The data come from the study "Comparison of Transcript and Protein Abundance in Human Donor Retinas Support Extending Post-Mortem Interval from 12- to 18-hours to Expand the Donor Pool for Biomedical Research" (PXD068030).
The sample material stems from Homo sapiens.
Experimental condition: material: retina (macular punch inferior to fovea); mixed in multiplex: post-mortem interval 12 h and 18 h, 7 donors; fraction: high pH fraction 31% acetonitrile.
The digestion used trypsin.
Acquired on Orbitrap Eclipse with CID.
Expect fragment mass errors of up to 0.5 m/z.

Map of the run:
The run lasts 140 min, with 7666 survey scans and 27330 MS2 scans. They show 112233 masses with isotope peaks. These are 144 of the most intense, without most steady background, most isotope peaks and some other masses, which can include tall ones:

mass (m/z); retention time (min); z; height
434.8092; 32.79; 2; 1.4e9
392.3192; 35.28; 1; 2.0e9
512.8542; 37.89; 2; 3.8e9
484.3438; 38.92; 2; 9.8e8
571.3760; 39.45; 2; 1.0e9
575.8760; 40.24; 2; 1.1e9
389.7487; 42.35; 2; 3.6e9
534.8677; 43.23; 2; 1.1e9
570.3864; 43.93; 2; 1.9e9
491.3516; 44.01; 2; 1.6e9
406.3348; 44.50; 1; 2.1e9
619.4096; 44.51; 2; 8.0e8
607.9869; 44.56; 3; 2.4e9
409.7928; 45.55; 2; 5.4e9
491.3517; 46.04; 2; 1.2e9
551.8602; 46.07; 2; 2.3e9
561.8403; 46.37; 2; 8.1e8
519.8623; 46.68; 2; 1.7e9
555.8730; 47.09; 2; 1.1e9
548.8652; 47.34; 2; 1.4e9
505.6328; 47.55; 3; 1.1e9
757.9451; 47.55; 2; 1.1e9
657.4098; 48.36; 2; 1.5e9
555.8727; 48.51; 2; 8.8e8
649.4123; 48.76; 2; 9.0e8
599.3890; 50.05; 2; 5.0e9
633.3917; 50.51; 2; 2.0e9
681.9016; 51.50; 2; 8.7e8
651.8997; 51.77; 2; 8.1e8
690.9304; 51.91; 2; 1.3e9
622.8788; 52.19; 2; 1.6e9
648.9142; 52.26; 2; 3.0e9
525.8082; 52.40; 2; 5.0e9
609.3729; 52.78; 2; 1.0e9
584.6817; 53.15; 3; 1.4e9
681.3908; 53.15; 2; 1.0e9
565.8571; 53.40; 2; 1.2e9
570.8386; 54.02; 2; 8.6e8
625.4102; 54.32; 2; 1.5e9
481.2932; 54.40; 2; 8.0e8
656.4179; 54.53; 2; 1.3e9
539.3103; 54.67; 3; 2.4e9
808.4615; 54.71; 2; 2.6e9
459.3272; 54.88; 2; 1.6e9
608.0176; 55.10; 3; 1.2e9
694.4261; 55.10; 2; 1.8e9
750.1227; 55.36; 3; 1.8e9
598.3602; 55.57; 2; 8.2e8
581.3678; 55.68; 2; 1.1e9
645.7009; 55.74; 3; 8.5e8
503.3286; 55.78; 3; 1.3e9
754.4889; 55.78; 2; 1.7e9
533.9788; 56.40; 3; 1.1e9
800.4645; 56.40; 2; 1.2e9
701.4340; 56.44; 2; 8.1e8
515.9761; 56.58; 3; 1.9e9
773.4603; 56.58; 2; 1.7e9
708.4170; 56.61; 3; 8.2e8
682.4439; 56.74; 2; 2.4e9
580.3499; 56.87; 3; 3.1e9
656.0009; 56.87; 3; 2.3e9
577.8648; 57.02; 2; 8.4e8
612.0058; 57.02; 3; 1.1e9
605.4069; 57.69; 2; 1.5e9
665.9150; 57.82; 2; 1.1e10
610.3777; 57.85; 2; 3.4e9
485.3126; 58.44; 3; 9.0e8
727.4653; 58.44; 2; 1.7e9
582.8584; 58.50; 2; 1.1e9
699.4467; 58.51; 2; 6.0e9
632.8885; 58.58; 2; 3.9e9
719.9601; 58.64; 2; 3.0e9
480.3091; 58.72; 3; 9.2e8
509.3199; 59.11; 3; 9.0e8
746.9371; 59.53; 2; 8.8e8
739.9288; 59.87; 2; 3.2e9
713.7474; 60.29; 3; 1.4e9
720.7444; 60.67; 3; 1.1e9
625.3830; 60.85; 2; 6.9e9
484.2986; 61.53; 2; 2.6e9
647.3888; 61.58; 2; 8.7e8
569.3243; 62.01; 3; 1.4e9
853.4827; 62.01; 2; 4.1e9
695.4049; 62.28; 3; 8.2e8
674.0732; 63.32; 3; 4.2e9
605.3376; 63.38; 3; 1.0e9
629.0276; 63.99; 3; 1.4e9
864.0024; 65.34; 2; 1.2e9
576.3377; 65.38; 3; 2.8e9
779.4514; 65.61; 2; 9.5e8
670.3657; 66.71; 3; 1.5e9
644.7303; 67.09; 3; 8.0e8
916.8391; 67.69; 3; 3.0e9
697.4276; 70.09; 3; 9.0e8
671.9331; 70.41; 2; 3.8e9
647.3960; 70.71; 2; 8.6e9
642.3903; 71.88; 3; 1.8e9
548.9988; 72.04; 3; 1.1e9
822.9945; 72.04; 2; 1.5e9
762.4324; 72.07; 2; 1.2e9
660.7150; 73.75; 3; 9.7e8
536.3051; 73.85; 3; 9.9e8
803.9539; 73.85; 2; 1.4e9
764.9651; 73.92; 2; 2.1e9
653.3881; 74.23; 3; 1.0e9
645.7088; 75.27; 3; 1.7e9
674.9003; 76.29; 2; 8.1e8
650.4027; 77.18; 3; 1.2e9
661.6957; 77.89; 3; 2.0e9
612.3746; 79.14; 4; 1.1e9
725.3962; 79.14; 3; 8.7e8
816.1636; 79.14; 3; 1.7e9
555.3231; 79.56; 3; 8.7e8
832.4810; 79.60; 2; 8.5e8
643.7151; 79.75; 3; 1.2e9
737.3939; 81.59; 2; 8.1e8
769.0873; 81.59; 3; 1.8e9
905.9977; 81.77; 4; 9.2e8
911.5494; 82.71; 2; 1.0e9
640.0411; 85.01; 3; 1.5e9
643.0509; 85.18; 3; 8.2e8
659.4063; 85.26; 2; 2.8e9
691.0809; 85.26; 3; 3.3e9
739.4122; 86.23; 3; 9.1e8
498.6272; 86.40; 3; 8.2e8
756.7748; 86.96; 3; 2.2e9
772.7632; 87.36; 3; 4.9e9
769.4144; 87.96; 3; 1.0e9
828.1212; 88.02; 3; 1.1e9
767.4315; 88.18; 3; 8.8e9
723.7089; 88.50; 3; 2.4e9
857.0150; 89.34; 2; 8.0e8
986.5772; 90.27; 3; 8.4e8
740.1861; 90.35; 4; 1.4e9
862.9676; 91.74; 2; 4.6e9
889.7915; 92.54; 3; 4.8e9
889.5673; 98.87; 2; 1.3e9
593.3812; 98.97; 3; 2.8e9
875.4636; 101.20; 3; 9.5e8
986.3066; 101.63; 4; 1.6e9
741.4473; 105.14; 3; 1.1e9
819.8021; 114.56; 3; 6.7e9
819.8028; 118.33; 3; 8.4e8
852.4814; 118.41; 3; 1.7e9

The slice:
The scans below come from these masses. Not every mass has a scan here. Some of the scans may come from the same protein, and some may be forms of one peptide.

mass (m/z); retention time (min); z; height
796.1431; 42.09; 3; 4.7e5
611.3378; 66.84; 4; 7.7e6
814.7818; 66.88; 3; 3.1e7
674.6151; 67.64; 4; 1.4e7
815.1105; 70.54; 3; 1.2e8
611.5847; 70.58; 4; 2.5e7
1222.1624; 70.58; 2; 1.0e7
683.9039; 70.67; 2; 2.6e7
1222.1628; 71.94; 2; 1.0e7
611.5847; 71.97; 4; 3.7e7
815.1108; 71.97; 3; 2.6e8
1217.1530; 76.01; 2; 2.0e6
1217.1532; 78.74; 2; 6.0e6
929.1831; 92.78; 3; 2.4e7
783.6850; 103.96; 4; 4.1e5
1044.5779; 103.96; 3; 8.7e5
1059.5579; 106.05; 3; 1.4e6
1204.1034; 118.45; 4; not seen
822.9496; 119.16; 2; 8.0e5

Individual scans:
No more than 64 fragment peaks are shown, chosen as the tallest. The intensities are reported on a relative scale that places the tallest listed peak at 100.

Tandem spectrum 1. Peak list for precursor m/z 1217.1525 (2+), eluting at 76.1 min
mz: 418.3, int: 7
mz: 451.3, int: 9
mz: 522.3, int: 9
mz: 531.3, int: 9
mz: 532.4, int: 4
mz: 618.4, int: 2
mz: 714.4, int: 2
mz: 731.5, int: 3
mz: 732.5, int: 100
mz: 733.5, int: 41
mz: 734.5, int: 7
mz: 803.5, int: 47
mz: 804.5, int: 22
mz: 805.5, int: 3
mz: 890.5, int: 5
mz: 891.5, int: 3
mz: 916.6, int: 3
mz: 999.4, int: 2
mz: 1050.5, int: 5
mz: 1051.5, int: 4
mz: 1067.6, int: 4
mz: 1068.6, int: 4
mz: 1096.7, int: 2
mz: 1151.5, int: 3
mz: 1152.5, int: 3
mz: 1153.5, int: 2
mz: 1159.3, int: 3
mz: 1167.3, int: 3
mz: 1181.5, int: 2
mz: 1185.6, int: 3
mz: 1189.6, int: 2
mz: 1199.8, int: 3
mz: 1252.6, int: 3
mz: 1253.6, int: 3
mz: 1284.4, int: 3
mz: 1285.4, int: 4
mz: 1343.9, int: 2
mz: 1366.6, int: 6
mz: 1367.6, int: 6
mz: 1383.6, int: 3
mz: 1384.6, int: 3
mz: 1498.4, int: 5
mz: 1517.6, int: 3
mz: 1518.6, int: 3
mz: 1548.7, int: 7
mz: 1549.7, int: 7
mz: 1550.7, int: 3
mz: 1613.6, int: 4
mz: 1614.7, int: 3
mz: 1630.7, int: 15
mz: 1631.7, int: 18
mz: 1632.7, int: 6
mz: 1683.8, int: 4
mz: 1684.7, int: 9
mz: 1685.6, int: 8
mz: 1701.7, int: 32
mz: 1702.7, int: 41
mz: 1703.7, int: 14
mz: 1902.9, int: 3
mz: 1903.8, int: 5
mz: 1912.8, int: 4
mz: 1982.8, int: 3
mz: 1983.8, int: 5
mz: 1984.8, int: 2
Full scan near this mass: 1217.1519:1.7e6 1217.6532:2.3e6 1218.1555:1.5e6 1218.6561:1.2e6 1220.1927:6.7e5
Candidate: (+304.21)-IISNASC(+57.02)TTNC(+47.98)LAPLAK(+304.21) (confidence 90%)
Protein: Glyceraldehyde-3-phosphate dehydrogenase (GAPDH, P04406)
Annotation:
ion	m/z
b1	418.3
y1	451.3
y2	522.3
b2	531.3
b2 M+1	532.4
y4	732.5
y4 M+1	733.5
y5 or b5	803.5
b6	890.5
b6 M+1	891.5
y6	916.6
y7	1067.6
y7 M+1	1068.6
b8	1151.5
y8	1181.5
b9	1252.6
y10	1383.6
y10 M+1	1384.6
b11	1517.6
b11 M+1	1518.6
b12 or y12	1630.7
b13-NH3 or y13-NH3	1684.7
y13 or b13	1701.7
y15	1902.9

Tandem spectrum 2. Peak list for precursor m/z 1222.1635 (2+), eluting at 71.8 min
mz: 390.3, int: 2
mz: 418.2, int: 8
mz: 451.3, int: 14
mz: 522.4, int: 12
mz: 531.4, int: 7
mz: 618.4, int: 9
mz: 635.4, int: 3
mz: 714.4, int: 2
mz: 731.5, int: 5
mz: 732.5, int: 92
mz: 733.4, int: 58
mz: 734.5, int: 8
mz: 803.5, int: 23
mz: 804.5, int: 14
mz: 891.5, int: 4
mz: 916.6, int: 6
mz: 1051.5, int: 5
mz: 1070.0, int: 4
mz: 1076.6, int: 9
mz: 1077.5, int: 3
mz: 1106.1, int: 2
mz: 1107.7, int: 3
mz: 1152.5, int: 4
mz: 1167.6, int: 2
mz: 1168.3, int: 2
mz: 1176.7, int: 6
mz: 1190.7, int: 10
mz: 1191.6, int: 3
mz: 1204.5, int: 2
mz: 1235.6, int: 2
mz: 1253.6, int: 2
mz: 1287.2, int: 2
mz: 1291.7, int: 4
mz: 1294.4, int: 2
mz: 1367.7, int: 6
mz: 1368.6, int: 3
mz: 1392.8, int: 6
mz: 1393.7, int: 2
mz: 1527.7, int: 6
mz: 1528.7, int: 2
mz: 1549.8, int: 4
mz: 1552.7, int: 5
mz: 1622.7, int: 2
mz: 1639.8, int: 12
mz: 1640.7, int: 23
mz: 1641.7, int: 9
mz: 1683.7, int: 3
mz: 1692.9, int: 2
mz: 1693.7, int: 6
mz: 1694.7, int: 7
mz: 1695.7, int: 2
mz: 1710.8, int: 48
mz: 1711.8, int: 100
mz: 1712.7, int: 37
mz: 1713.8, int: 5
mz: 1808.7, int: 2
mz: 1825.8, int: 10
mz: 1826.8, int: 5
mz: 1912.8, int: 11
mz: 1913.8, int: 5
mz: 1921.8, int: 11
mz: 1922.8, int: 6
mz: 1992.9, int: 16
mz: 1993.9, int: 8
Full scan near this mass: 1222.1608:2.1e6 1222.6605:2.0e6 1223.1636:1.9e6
Relative to scan 1, this peptide measures about 10.02 Da heavier. Recurring here: that scan's b1, b2, y1, y2, y4 and y6. Shifted by that mass: that scan's b11 to 1527.7, y15 to 1912.8.
Candidate: (+304.21)-IISN(+0.98)ASC(+57.02)TTNC(+57.02)LAPLAK(+304.21) (confidence 99%)
Protein: Glyceraldehyde-3-phosphate dehydrogenase (GAPDH, P04406)
Annotation:
ion	m/z
a1	390.3
b1	418.2
y1	451.3
y2	522.4
b2	531.4
b3	618.4
y3	635.4
y4-H2O	714.4
y4	732.5
y5	803.5
b5	804.5
b6	891.5
y6	916.6
b7	1051.5
y7	1076.6
y7 M+1	1077.5
b8	1152.5
y8	1190.7
y8 M+1	1191.6
b9-H2O	1235.6
b9	1253.6
y9	1291.7
b10	1367.7
b10 M+1	1368.6
y10	1392.8
y10 M+1	1393.7
b11	1527.7
b11 M+1	1528.7
y11	1552.7
y12	1639.8
b12	1640.7
b12 M+1	1641.7
a13	1683.7
y13-H2O	1692.9
y13	1710.8
b13	1711.8
b13 M+1	1712.7
y14	1825.8
y14 M+1	1826.8
y15	1912.8
y15 M+1	1913.8
b15	1921.8
b15 M+1	1922.8
b16	1992.9
b16 M+1	1993.9

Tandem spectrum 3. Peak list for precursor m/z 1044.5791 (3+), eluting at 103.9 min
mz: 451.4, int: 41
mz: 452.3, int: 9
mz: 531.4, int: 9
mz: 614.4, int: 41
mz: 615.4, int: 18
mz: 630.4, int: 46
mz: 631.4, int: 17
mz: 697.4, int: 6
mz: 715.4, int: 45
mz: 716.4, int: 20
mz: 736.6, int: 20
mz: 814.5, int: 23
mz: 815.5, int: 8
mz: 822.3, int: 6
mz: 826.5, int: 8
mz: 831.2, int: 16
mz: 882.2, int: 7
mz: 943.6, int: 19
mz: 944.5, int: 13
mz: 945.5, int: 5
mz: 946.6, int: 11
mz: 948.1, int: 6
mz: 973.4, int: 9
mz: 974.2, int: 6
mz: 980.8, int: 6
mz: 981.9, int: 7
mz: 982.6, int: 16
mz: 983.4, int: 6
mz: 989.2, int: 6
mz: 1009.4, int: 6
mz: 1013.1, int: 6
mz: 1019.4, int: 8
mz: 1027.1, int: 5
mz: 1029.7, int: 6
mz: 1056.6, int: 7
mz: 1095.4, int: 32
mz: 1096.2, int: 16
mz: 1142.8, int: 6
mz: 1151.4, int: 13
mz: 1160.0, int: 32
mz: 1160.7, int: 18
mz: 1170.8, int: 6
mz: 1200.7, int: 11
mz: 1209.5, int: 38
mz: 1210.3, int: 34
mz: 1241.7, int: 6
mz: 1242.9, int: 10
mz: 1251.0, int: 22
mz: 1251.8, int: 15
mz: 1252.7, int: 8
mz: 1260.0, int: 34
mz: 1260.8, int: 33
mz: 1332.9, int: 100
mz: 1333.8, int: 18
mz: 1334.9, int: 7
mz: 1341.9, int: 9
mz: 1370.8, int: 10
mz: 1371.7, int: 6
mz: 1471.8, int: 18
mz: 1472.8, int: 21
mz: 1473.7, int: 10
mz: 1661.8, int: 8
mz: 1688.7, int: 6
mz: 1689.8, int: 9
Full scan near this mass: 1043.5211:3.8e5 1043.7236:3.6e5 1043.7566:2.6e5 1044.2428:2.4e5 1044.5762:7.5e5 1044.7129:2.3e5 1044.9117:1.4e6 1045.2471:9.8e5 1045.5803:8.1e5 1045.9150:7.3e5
Candidate: (+304.21)-LLVPVDVDTNTPC(+57.02)YALLEVTYK(+304.21) (confidence 99%)
Protein: Anaphase-promoting complex subunit 1 (ANAPC1, Q9H1A4)
Annotation:
ion	m/z
y1	451.4
y1 M+1	452.3
b2	531.4
y2	614.4
y2 M+1	615.4
b3	630.4
b3 M+1	631.4
y3-H2O	697.4
y3	715.4
y3 M+1	716.4
b11++	736.6
y4	814.5
y4 M+1	815.5
b5	826.5
y11++	831.2
y5	943.6
y5 M+1	944.5
b14++	946.6
y14++	989.2
b16-H2O++	1029.7
y6	1056.6
b17++	1095.4
b18++	1160.0
b19++	1209.5
y19-H2O++	1242.9
b20++	1260.0
b10	1370.8
b10 M+1	1371.7
b11	1471.8

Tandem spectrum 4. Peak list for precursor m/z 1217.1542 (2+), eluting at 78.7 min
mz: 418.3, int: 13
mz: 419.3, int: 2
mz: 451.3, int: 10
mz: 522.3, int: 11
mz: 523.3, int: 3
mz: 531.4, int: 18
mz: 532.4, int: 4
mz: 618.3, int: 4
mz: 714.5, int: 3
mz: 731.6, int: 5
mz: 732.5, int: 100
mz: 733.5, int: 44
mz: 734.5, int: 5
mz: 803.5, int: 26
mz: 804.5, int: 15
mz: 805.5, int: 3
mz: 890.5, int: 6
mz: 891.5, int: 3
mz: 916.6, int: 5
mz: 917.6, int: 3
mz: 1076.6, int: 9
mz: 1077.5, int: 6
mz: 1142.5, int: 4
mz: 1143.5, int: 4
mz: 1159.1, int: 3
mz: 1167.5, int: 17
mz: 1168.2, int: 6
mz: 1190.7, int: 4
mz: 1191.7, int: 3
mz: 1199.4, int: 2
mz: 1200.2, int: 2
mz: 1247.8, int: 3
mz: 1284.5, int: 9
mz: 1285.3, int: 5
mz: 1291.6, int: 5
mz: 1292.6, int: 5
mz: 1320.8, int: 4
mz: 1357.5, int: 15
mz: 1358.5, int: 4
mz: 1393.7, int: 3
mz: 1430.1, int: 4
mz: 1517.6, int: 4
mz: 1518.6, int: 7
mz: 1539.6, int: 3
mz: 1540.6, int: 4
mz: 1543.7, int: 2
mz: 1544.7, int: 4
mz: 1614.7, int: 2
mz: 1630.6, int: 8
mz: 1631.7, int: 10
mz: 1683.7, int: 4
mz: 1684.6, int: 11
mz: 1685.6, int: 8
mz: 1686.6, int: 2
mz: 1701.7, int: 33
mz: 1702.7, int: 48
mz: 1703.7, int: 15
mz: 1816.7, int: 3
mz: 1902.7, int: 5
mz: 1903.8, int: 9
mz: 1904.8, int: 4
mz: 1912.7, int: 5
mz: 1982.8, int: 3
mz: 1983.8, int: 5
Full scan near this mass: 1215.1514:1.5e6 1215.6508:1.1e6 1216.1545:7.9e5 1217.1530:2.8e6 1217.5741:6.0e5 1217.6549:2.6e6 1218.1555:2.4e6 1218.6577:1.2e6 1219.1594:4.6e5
The same precursor as scan 1, but 3 min later. A modification may sit on another residue here, which would move the fragments between the two sites. Recurring here: that scan's b1, b2, b6, b11, y1, y2, y4 and y6.
Candidate: (+304.21)-IISNASC(+47.98)TTNC(+57.02)LAPLAK(+304.21) (confidence 75%)
Protein: Glyceraldehyde-3-phosphate dehydrogenase (GAPDH, P04406), if the peptide is right
Annotation:
ion	m/z
b1	418.3
b1 M+1	419.3
y1	451.3
y2	522.3
y2 M+1	523.3
b2	531.4
b2 M+1	532.4
y4	732.5
y4 M+1	733.5
y5 or b5	803.5
b6	890.5
b6 M+1	891.5
y6	916.6
y6 M+1	917.6
y7	1076.6
y7 M+1	1077.5
b8	1142.5
y8	1190.7
y8 M+1	1191.7
y9	1291.6
b10	1357.5
b10 M+1	1358.5
b11	1517.6
y11	1543.7
y13 or b13	1701.7
b16	1982.8

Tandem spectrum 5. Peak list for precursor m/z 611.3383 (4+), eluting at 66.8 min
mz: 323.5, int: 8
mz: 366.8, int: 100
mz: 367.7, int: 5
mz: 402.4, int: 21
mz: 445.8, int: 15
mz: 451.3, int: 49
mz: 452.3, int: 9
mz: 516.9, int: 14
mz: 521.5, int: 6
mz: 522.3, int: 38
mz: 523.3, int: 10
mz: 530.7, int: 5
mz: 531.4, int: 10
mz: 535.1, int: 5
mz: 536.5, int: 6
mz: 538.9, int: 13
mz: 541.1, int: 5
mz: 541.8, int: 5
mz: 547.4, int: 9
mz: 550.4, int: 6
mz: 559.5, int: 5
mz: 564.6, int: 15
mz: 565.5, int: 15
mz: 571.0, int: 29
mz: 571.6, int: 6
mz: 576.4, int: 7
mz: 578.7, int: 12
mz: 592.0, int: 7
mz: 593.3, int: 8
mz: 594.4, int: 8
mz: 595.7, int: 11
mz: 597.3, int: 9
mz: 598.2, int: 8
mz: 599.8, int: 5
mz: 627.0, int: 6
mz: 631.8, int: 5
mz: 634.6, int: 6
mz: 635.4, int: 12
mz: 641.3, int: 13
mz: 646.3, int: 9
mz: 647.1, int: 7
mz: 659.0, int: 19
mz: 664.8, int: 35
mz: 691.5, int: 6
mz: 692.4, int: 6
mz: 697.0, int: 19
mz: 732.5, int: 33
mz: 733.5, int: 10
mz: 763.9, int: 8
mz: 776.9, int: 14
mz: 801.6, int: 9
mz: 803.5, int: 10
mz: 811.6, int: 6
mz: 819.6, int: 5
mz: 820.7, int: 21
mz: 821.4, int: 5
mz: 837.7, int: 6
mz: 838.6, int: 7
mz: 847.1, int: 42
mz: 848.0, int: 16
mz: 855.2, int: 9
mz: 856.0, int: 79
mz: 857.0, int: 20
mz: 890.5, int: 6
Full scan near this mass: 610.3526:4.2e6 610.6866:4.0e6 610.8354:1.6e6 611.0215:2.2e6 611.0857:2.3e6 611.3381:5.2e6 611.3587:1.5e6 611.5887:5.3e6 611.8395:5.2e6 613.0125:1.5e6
Compared with scan 2, this peptide measures about 0.99 Da lighter. Shared peaks include scan 2's b2, y1, y2 and y3.
Candidate: (+304.21)-IISNASC(+57.02)TTNC(+57.02)LAPLAK(+304.21) (confidence 99%)
Protein: Glyceraldehyde-3-phosphate dehydrogenase (GAPDH, P04406)
Annotation:
ion	m/z
y4++ or b4++	366.8
y5++ or b5++	402.4
y1	451.3
y1 M+1	452.3
y2	522.3
y2 M+1	523.3
b2	531.4
y7++	538.9
b8++	576.4
b9++	627.0
y3	635.4
y9++	646.3
y10++	697.0
y4 or b4	732.5
b11++	763.9
y11++	776.9
y5 or b5	803.5
y12++ or b12++	820.7
b13-H2O++ or y13-H2O++	847.1
y13++ or b13++	856.0
b6	890.5

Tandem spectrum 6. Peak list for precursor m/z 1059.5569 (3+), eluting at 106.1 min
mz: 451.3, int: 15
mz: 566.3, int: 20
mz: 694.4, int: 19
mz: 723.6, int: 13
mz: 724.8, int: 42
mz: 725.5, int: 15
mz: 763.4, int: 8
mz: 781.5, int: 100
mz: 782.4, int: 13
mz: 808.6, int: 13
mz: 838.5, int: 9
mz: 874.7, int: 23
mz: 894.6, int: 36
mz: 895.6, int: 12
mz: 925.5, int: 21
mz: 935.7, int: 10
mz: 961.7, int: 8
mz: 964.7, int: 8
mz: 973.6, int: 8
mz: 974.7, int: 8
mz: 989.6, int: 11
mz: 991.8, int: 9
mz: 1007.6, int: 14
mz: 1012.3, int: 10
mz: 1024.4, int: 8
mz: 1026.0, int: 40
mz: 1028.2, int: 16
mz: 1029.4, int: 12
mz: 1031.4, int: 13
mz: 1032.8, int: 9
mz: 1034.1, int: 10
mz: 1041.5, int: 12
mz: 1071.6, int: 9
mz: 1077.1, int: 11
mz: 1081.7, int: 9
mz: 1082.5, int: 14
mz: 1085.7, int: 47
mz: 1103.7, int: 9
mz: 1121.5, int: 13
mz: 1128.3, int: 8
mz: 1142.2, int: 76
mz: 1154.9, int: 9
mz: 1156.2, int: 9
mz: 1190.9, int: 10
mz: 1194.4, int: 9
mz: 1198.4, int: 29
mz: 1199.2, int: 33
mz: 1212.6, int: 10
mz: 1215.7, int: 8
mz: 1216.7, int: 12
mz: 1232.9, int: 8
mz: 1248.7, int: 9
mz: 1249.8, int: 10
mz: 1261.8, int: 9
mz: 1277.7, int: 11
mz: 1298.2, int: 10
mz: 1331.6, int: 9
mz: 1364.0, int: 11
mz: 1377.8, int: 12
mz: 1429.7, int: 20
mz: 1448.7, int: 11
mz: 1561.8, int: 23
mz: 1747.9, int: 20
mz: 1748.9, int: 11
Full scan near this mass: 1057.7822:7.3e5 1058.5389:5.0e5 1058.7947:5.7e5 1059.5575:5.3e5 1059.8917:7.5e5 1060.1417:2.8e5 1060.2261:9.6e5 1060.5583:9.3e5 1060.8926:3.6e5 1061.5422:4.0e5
Candidate: (+304.21)-AFTVDSPVQQALWC(+57.02)DFIISQDK(+304.21) (confidence 99%)
Protein: Anaphase-promoting complex subunit 1 (ANAPC1, Q9H1A4)
Annotation:
ion	m/z
y1	451.3
y2	566.3
y3	694.4
b4	723.6
b11++	724.8
y4-H2O	763.4
y4 or b12++	781.5
y10++	808.6
b5	838.5
b13++	874.7
y5	894.6
y5 M+1	895.6
b6	925.5
y13++	964.7
y6-H2O	989.6
y6	1007.6
b15++	1012.3
b16++	1085.7
b8-H2O	1103.7
b8	1121.5
b17++	1142.2
b9	1249.8
b21++	1364.0
b10	1377.8
y9	1429.7
b11	1448.7
b12	1561.8
b13	1747.9
b13 M+1	1748.9

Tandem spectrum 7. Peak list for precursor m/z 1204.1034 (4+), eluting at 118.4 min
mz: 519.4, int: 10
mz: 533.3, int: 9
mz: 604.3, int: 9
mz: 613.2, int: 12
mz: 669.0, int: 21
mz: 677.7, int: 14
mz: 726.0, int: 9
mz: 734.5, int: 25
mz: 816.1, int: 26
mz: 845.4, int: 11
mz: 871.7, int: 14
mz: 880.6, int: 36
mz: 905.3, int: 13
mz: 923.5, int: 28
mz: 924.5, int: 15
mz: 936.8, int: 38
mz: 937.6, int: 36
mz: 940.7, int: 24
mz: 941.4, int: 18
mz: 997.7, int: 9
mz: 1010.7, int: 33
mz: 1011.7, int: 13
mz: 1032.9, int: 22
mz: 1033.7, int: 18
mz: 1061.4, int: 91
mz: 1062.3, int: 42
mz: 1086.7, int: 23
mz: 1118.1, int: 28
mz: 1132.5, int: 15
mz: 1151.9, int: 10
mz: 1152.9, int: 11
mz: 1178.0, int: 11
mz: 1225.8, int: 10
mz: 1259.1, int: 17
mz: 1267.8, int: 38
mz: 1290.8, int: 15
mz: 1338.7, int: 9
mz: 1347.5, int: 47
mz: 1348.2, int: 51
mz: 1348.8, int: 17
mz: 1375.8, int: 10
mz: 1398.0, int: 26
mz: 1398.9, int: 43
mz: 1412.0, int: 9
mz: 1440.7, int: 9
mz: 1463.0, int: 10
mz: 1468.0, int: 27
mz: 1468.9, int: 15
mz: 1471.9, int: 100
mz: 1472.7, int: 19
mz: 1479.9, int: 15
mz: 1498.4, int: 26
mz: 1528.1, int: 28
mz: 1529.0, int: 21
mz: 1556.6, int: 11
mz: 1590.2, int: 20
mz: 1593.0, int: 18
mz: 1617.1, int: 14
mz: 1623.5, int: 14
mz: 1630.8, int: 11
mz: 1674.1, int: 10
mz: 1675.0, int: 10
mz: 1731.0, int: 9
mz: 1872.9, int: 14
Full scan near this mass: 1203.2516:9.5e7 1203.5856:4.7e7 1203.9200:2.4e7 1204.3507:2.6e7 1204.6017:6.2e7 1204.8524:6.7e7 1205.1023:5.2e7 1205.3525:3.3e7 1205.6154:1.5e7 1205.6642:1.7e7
Candidate: (+304.21)-DLYQVSNTELYEIFTC(+57.02)LGELGAIAQVHAENGDIIAQEQTR (confidence 90%)
Protein: Dihydropyrimidinase-related protein 3 (DPYSL3, Q14195)
Annotation:
ion	m/z
y4 or b2	533.3
y7 or y24+++	845.4
b12++	880.6
y16++	905.3
b5	923.5
b5 M+1	924.5
y17++ or y8-H2O	940.7
b6	1010.7
b6 M+1	1011.7
y19++	1032.9
y20++	1061.4
b8	1225.8
y25++ or b20++	1347.5
b21++	1375.8
y26++	1398.0
b10 or b23++	1468.0
y28++	1528.1
b26++	1617.1
b11	1630.8
y30++	1674.1
b13	1872.9

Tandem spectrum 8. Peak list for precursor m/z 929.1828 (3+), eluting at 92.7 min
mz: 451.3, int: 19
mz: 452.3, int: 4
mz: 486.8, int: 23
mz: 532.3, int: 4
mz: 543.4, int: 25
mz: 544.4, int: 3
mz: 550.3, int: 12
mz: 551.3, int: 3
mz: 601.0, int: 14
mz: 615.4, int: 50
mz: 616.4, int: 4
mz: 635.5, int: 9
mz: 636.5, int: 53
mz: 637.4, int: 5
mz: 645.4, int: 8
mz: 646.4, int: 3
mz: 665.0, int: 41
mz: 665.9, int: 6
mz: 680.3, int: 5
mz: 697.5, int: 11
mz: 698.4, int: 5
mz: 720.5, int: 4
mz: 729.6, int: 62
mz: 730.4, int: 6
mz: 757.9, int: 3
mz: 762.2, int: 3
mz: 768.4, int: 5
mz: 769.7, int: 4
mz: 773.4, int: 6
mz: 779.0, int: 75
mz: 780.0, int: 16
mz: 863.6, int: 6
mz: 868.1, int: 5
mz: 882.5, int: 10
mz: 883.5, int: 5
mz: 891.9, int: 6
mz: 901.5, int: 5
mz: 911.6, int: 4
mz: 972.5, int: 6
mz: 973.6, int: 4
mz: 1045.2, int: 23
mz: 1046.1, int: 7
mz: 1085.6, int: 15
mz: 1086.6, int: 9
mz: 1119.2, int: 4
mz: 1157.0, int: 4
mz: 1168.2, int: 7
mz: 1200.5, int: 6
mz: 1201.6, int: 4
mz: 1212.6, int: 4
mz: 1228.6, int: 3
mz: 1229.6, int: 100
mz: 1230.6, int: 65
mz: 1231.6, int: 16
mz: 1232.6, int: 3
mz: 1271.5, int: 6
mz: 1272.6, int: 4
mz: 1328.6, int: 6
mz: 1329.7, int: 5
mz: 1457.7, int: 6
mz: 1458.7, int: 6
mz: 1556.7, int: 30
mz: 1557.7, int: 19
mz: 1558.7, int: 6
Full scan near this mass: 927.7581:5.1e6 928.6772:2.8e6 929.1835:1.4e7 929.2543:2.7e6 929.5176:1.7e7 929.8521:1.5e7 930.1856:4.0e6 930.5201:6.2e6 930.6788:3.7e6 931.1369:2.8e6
Candidate: (+304.21)-NIIQQAIDAGEVPSYNAFVK(+304.21) (confidence 99%)
Protein: DnaJ homolog subfamily C member 9 (DNAJC9, Q8WXX5)
Annotation:
ion	m/z
y1	451.3
y1 M+1	452.3
b6++	486.8
b7++	543.4
y2	550.3
y2 M+1	551.3
b8++	601.0
y8++	615.4
b9++	636.5
b3	645.4
b3 M+1	646.4
b10++	665.0
y3	697.5
y3 M+1	698.4
y10++ or b11++	729.6
y11++	757.9
y4	768.4
b4	773.4
b12++	779.0
y5	882.5
b5	901.5
b6	972.5
b6 M+1	973.6
b17++	1045.2
b7	1085.6
b7 M+1	1086.6
b19++	1168.2
b8	1200.5
b8 M+1	1201.6
y8-NH3	1212.6
y8	1229.6
y8 M+1	1230.6
b9	1271.5
b9 M+1	1272.6
b12	1556.7
b12 M+1	1557.7

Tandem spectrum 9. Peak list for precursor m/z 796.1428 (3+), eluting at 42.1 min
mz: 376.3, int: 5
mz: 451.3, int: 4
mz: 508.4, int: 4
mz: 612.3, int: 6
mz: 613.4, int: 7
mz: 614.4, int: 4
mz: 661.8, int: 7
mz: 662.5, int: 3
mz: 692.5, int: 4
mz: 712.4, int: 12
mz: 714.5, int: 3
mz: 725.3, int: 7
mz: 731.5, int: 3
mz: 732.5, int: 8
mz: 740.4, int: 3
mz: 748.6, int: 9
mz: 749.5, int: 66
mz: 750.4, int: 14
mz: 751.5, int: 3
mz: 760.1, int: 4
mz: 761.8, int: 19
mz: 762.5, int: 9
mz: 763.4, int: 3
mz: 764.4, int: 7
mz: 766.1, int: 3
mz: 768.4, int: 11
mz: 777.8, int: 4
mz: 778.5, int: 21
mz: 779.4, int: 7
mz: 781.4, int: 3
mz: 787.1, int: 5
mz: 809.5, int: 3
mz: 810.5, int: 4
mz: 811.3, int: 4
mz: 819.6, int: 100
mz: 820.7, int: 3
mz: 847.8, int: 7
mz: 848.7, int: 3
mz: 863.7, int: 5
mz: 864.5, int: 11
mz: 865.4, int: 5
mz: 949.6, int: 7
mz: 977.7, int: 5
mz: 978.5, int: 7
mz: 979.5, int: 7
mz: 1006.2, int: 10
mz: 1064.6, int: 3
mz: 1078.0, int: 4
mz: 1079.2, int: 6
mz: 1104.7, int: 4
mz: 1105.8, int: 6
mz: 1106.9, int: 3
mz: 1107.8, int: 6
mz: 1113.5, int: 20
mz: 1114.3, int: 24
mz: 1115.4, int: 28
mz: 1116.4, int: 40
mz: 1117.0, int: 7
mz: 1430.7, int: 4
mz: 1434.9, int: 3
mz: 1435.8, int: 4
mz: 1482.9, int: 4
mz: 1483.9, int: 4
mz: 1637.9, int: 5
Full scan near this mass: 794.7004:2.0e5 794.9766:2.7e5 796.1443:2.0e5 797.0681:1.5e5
Candidate: (+304.21)-AITATQK(+304.21)TVDGPSGK(+304.21) (confidence 99%)
Protein: Glyceraldehyde-3-phosphate dehydrogenase (GAPDH, P04406)
Annotation:
ion	m/z
b1	376.3
y1	451.3
y2	508.4
y4	692.5
b8++	712.4
y5-H2O	731.5
y5-NH3	732.5
y9++	748.6
y5	749.5
y5 M+1	750.4
b9++	761.8
b5	762.5
b5 M+1	763.4
b10++	819.6
y11++	863.7
y6	864.5
y6 M+1	865.4
y13++	949.6
y14++	1006.2
y8	1064.6
b10	1637.9

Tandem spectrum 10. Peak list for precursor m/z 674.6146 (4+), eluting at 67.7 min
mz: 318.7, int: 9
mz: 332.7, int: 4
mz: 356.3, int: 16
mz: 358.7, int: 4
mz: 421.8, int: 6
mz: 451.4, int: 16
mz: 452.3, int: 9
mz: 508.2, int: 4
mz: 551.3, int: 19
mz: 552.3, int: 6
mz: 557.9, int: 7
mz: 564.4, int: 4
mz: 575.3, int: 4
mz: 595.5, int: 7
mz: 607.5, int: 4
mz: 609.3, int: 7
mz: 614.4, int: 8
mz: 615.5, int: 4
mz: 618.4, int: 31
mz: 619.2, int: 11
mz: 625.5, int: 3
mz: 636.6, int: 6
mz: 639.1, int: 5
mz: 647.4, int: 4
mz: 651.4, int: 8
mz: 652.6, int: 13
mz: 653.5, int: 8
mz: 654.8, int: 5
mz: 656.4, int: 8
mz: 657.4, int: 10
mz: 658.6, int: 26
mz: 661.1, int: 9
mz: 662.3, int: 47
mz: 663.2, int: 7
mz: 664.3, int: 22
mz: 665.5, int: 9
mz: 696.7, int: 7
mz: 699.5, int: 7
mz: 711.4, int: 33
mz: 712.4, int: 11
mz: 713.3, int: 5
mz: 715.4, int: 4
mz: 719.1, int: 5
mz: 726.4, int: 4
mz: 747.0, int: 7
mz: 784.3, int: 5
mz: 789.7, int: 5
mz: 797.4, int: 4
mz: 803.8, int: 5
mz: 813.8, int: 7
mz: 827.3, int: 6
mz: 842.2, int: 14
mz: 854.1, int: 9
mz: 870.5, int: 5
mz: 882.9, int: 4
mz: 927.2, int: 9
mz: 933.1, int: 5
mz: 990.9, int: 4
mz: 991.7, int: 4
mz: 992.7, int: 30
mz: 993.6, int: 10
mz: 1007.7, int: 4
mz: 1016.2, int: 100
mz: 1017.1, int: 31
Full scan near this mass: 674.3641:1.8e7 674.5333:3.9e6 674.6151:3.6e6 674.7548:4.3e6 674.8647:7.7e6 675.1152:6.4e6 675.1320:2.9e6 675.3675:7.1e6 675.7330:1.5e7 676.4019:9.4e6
Candidate: (+304.21)-M(+15.99)VIPGGIDVHTHFQMPYK(+304.21) picked at isotope +1 (confidence 99%)
Protein: Dihydropyrimidinase-related protein 3 (DPYSL3, Q14195)
Annotation:
ion	m/z
y3++	356.3
y1	451.4
b2	551.3
b2 M+1	552.3
y2	614.4
y2 M+1	615.5
b14+++	618.4
b15+++	662.3
b3	664.3
b3 M+1	665.5
y3	711.4
y3 M+1	712.4
y9++	747.0
y11++ or b13-H2O++	854.1
b14++	927.2
b15++	992.7
y15++	1016.2

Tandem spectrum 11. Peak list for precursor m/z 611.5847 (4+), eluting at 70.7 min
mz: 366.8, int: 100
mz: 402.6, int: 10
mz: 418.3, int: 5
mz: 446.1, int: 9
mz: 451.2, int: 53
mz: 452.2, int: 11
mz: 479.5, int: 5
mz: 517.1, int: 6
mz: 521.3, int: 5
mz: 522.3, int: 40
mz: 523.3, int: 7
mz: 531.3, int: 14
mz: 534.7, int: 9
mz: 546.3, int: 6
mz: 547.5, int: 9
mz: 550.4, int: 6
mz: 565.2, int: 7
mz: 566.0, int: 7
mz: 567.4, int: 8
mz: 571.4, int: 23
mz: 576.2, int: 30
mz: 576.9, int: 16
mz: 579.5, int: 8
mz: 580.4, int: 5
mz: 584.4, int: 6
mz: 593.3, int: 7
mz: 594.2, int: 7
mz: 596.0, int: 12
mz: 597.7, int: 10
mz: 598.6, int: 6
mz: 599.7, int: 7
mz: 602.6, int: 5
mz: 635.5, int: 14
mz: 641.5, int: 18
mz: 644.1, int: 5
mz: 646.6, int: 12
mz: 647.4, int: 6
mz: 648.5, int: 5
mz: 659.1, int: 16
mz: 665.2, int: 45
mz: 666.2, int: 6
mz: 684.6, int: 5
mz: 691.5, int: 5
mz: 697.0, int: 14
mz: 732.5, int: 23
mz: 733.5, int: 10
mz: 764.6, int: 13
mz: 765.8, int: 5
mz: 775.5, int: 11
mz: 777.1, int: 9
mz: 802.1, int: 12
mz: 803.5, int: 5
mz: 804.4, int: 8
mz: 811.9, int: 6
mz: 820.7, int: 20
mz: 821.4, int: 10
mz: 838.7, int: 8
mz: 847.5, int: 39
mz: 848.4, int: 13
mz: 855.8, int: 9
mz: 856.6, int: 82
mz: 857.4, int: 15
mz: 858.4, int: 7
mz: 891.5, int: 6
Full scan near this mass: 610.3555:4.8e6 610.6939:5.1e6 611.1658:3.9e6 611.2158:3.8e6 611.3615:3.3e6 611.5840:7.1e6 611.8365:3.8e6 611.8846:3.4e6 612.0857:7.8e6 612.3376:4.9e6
The same neutral mass as scan 2, in a different charge state. The peaks in common include that scan's b2, b5, b6, y1, y2, y3, y4 and y5.
Candidate: (+304.21)-IISN(+0.98)ASC(+57.02)TTNC(+57.02)LAPLAK(+304.21) (confidence 95%)
Protein: Glyceraldehyde-3-phosphate dehydrogenase (GAPDH, P04406)
Annotation:
ion	m/z
y4++	366.8
b1	418.3
y1	451.2
y1 M+1	452.2
y2	522.3
y2 M+1	523.3
b2	531.3
b8++	576.9
y8++	596.0
y3	635.5
y9++	646.6
y10++	697.0
y4	732.5
b11++	764.6
y11++	777.1
y5	803.5
b5	804.4
b13++	856.6
b6	891.5

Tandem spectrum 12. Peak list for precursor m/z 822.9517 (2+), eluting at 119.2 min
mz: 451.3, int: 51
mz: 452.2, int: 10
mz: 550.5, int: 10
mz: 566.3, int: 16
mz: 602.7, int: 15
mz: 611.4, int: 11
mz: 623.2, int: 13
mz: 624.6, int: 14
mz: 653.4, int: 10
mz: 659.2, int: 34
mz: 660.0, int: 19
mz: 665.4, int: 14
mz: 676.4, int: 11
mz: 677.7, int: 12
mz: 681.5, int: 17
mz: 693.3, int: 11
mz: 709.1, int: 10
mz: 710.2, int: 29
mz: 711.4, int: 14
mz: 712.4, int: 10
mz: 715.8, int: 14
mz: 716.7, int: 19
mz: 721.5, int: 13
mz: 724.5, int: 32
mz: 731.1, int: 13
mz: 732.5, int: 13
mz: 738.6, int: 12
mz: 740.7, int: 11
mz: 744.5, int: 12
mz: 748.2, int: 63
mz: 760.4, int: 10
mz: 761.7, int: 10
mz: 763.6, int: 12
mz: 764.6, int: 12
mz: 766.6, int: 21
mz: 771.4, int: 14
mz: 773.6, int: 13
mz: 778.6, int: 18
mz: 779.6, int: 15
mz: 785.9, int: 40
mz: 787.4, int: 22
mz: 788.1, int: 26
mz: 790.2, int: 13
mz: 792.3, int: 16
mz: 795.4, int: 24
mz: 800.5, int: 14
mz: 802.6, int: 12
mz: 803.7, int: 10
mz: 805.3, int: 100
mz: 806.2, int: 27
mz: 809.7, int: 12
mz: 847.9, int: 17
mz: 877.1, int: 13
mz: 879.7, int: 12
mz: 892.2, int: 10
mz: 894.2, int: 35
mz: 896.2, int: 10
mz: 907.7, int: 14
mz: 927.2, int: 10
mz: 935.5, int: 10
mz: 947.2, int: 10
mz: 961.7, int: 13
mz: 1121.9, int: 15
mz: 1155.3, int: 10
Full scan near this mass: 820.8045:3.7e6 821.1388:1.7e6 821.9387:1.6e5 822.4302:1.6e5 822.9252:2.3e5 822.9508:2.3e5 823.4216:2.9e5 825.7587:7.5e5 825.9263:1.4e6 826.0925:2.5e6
Candidate: no reliable match

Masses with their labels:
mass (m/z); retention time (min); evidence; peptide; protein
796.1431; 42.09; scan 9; (+304.21)-AITATQK(+304.21)TVDGPSGK(+304.21); GAPDH
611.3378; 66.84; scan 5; (+304.21)-IISNASC(+57.02)TTNC(+57.02)LAPLAK(+304.21); GAPDH
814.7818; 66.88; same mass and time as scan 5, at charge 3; (+304.21)-IISNASC(+57.02)TTNC(+57.02)LAPLAK(+304.21); GAPDH
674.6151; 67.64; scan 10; (+304.21)-M(+15.99)VIPGGIDVHTHFQMPYK(+304.21) picked at isotope +1; DPYSL3
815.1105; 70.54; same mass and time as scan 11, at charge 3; (+304.21)-IISN(+0.98)ASC(+57.02)TTNC(+57.02)LAPLAK(+304.21); GAPDH
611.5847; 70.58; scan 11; (+304.21)-IISN(+0.98)ASC(+57.02)TTNC(+57.02)LAPLAK(+304.21); GAPDH
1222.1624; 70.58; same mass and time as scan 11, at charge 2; (+304.21)-IISN(+0.98)ASC(+57.02)TTNC(+57.02)LAPLAK(+304.21); GAPDH
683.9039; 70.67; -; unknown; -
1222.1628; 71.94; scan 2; (+304.21)-IISN(+0.98)ASC(+57.02)TTNC(+57.02)LAPLAK(+304.21); GAPDH
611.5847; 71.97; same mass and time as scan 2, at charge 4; (+304.21)-IISN(+0.98)ASC(+57.02)TTNC(+57.02)LAPLAK(+304.21); GAPDH
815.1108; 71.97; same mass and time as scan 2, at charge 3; (+304.21)-IISN(+0.98)ASC(+57.02)TTNC(+57.02)LAPLAK(+304.21); GAPDH
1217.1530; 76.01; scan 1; (+304.21)-IISNASC(+57.02)TTNC(+47.98)LAPLAK(+304.21); GAPDH
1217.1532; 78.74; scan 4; (+304.21)-IISNASC(+47.98)TTNC(+57.02)LAPLAK(+304.21) (uncertain); GAPDH, if the peptide is right
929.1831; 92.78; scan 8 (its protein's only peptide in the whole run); (+304.21)-NIIQQAIDAGEVPSYNAFVK(+304.21); DNAJC9 (rests on one peptide)
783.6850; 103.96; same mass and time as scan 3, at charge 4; (+304.21)-LLVPVDVDTNTPC(+57.02)YALLEVTYK(+304.21); ANAPC1
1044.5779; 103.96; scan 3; (+304.21)-LLVPVDVDTNTPC(+57.02)YALLEVTYK(+304.21); ANAPC1
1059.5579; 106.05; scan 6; (+304.21)-AFTVDSPVQQALWC(+57.02)DFIISQDK(+304.21); ANAPC1
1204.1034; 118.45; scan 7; (+304.21)-DLYQVSNTELYEIFTC(+57.02)LGELGAIAQVHAENGDIIAQEQTR; DPYSL3
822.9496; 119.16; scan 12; unknown; -

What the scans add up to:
- Scans 1, 2, 5, 9 and 11: 2 peptides of Glyceraldehyde-3-phosphate dehydrogenase (GAPDH, P04406). These scans cover residues 146-162 and 180-194 of its 335 residues. Scan 4 may belong here too.
- Scans 3 and 6: 2 peptides of Anaphase-promoting complex subunit 1 (ANAPC1, Q9H1A4). These scans cover residues 116-137 and 1618-1639 of its 1944 residues.
- Scans 7 and 10: 2 peptides of Dihydropyrimidinase-related protein 3 (DPYSL3, Q14195). These scans cover residues 64-81 and 172-211 of its 570 residues.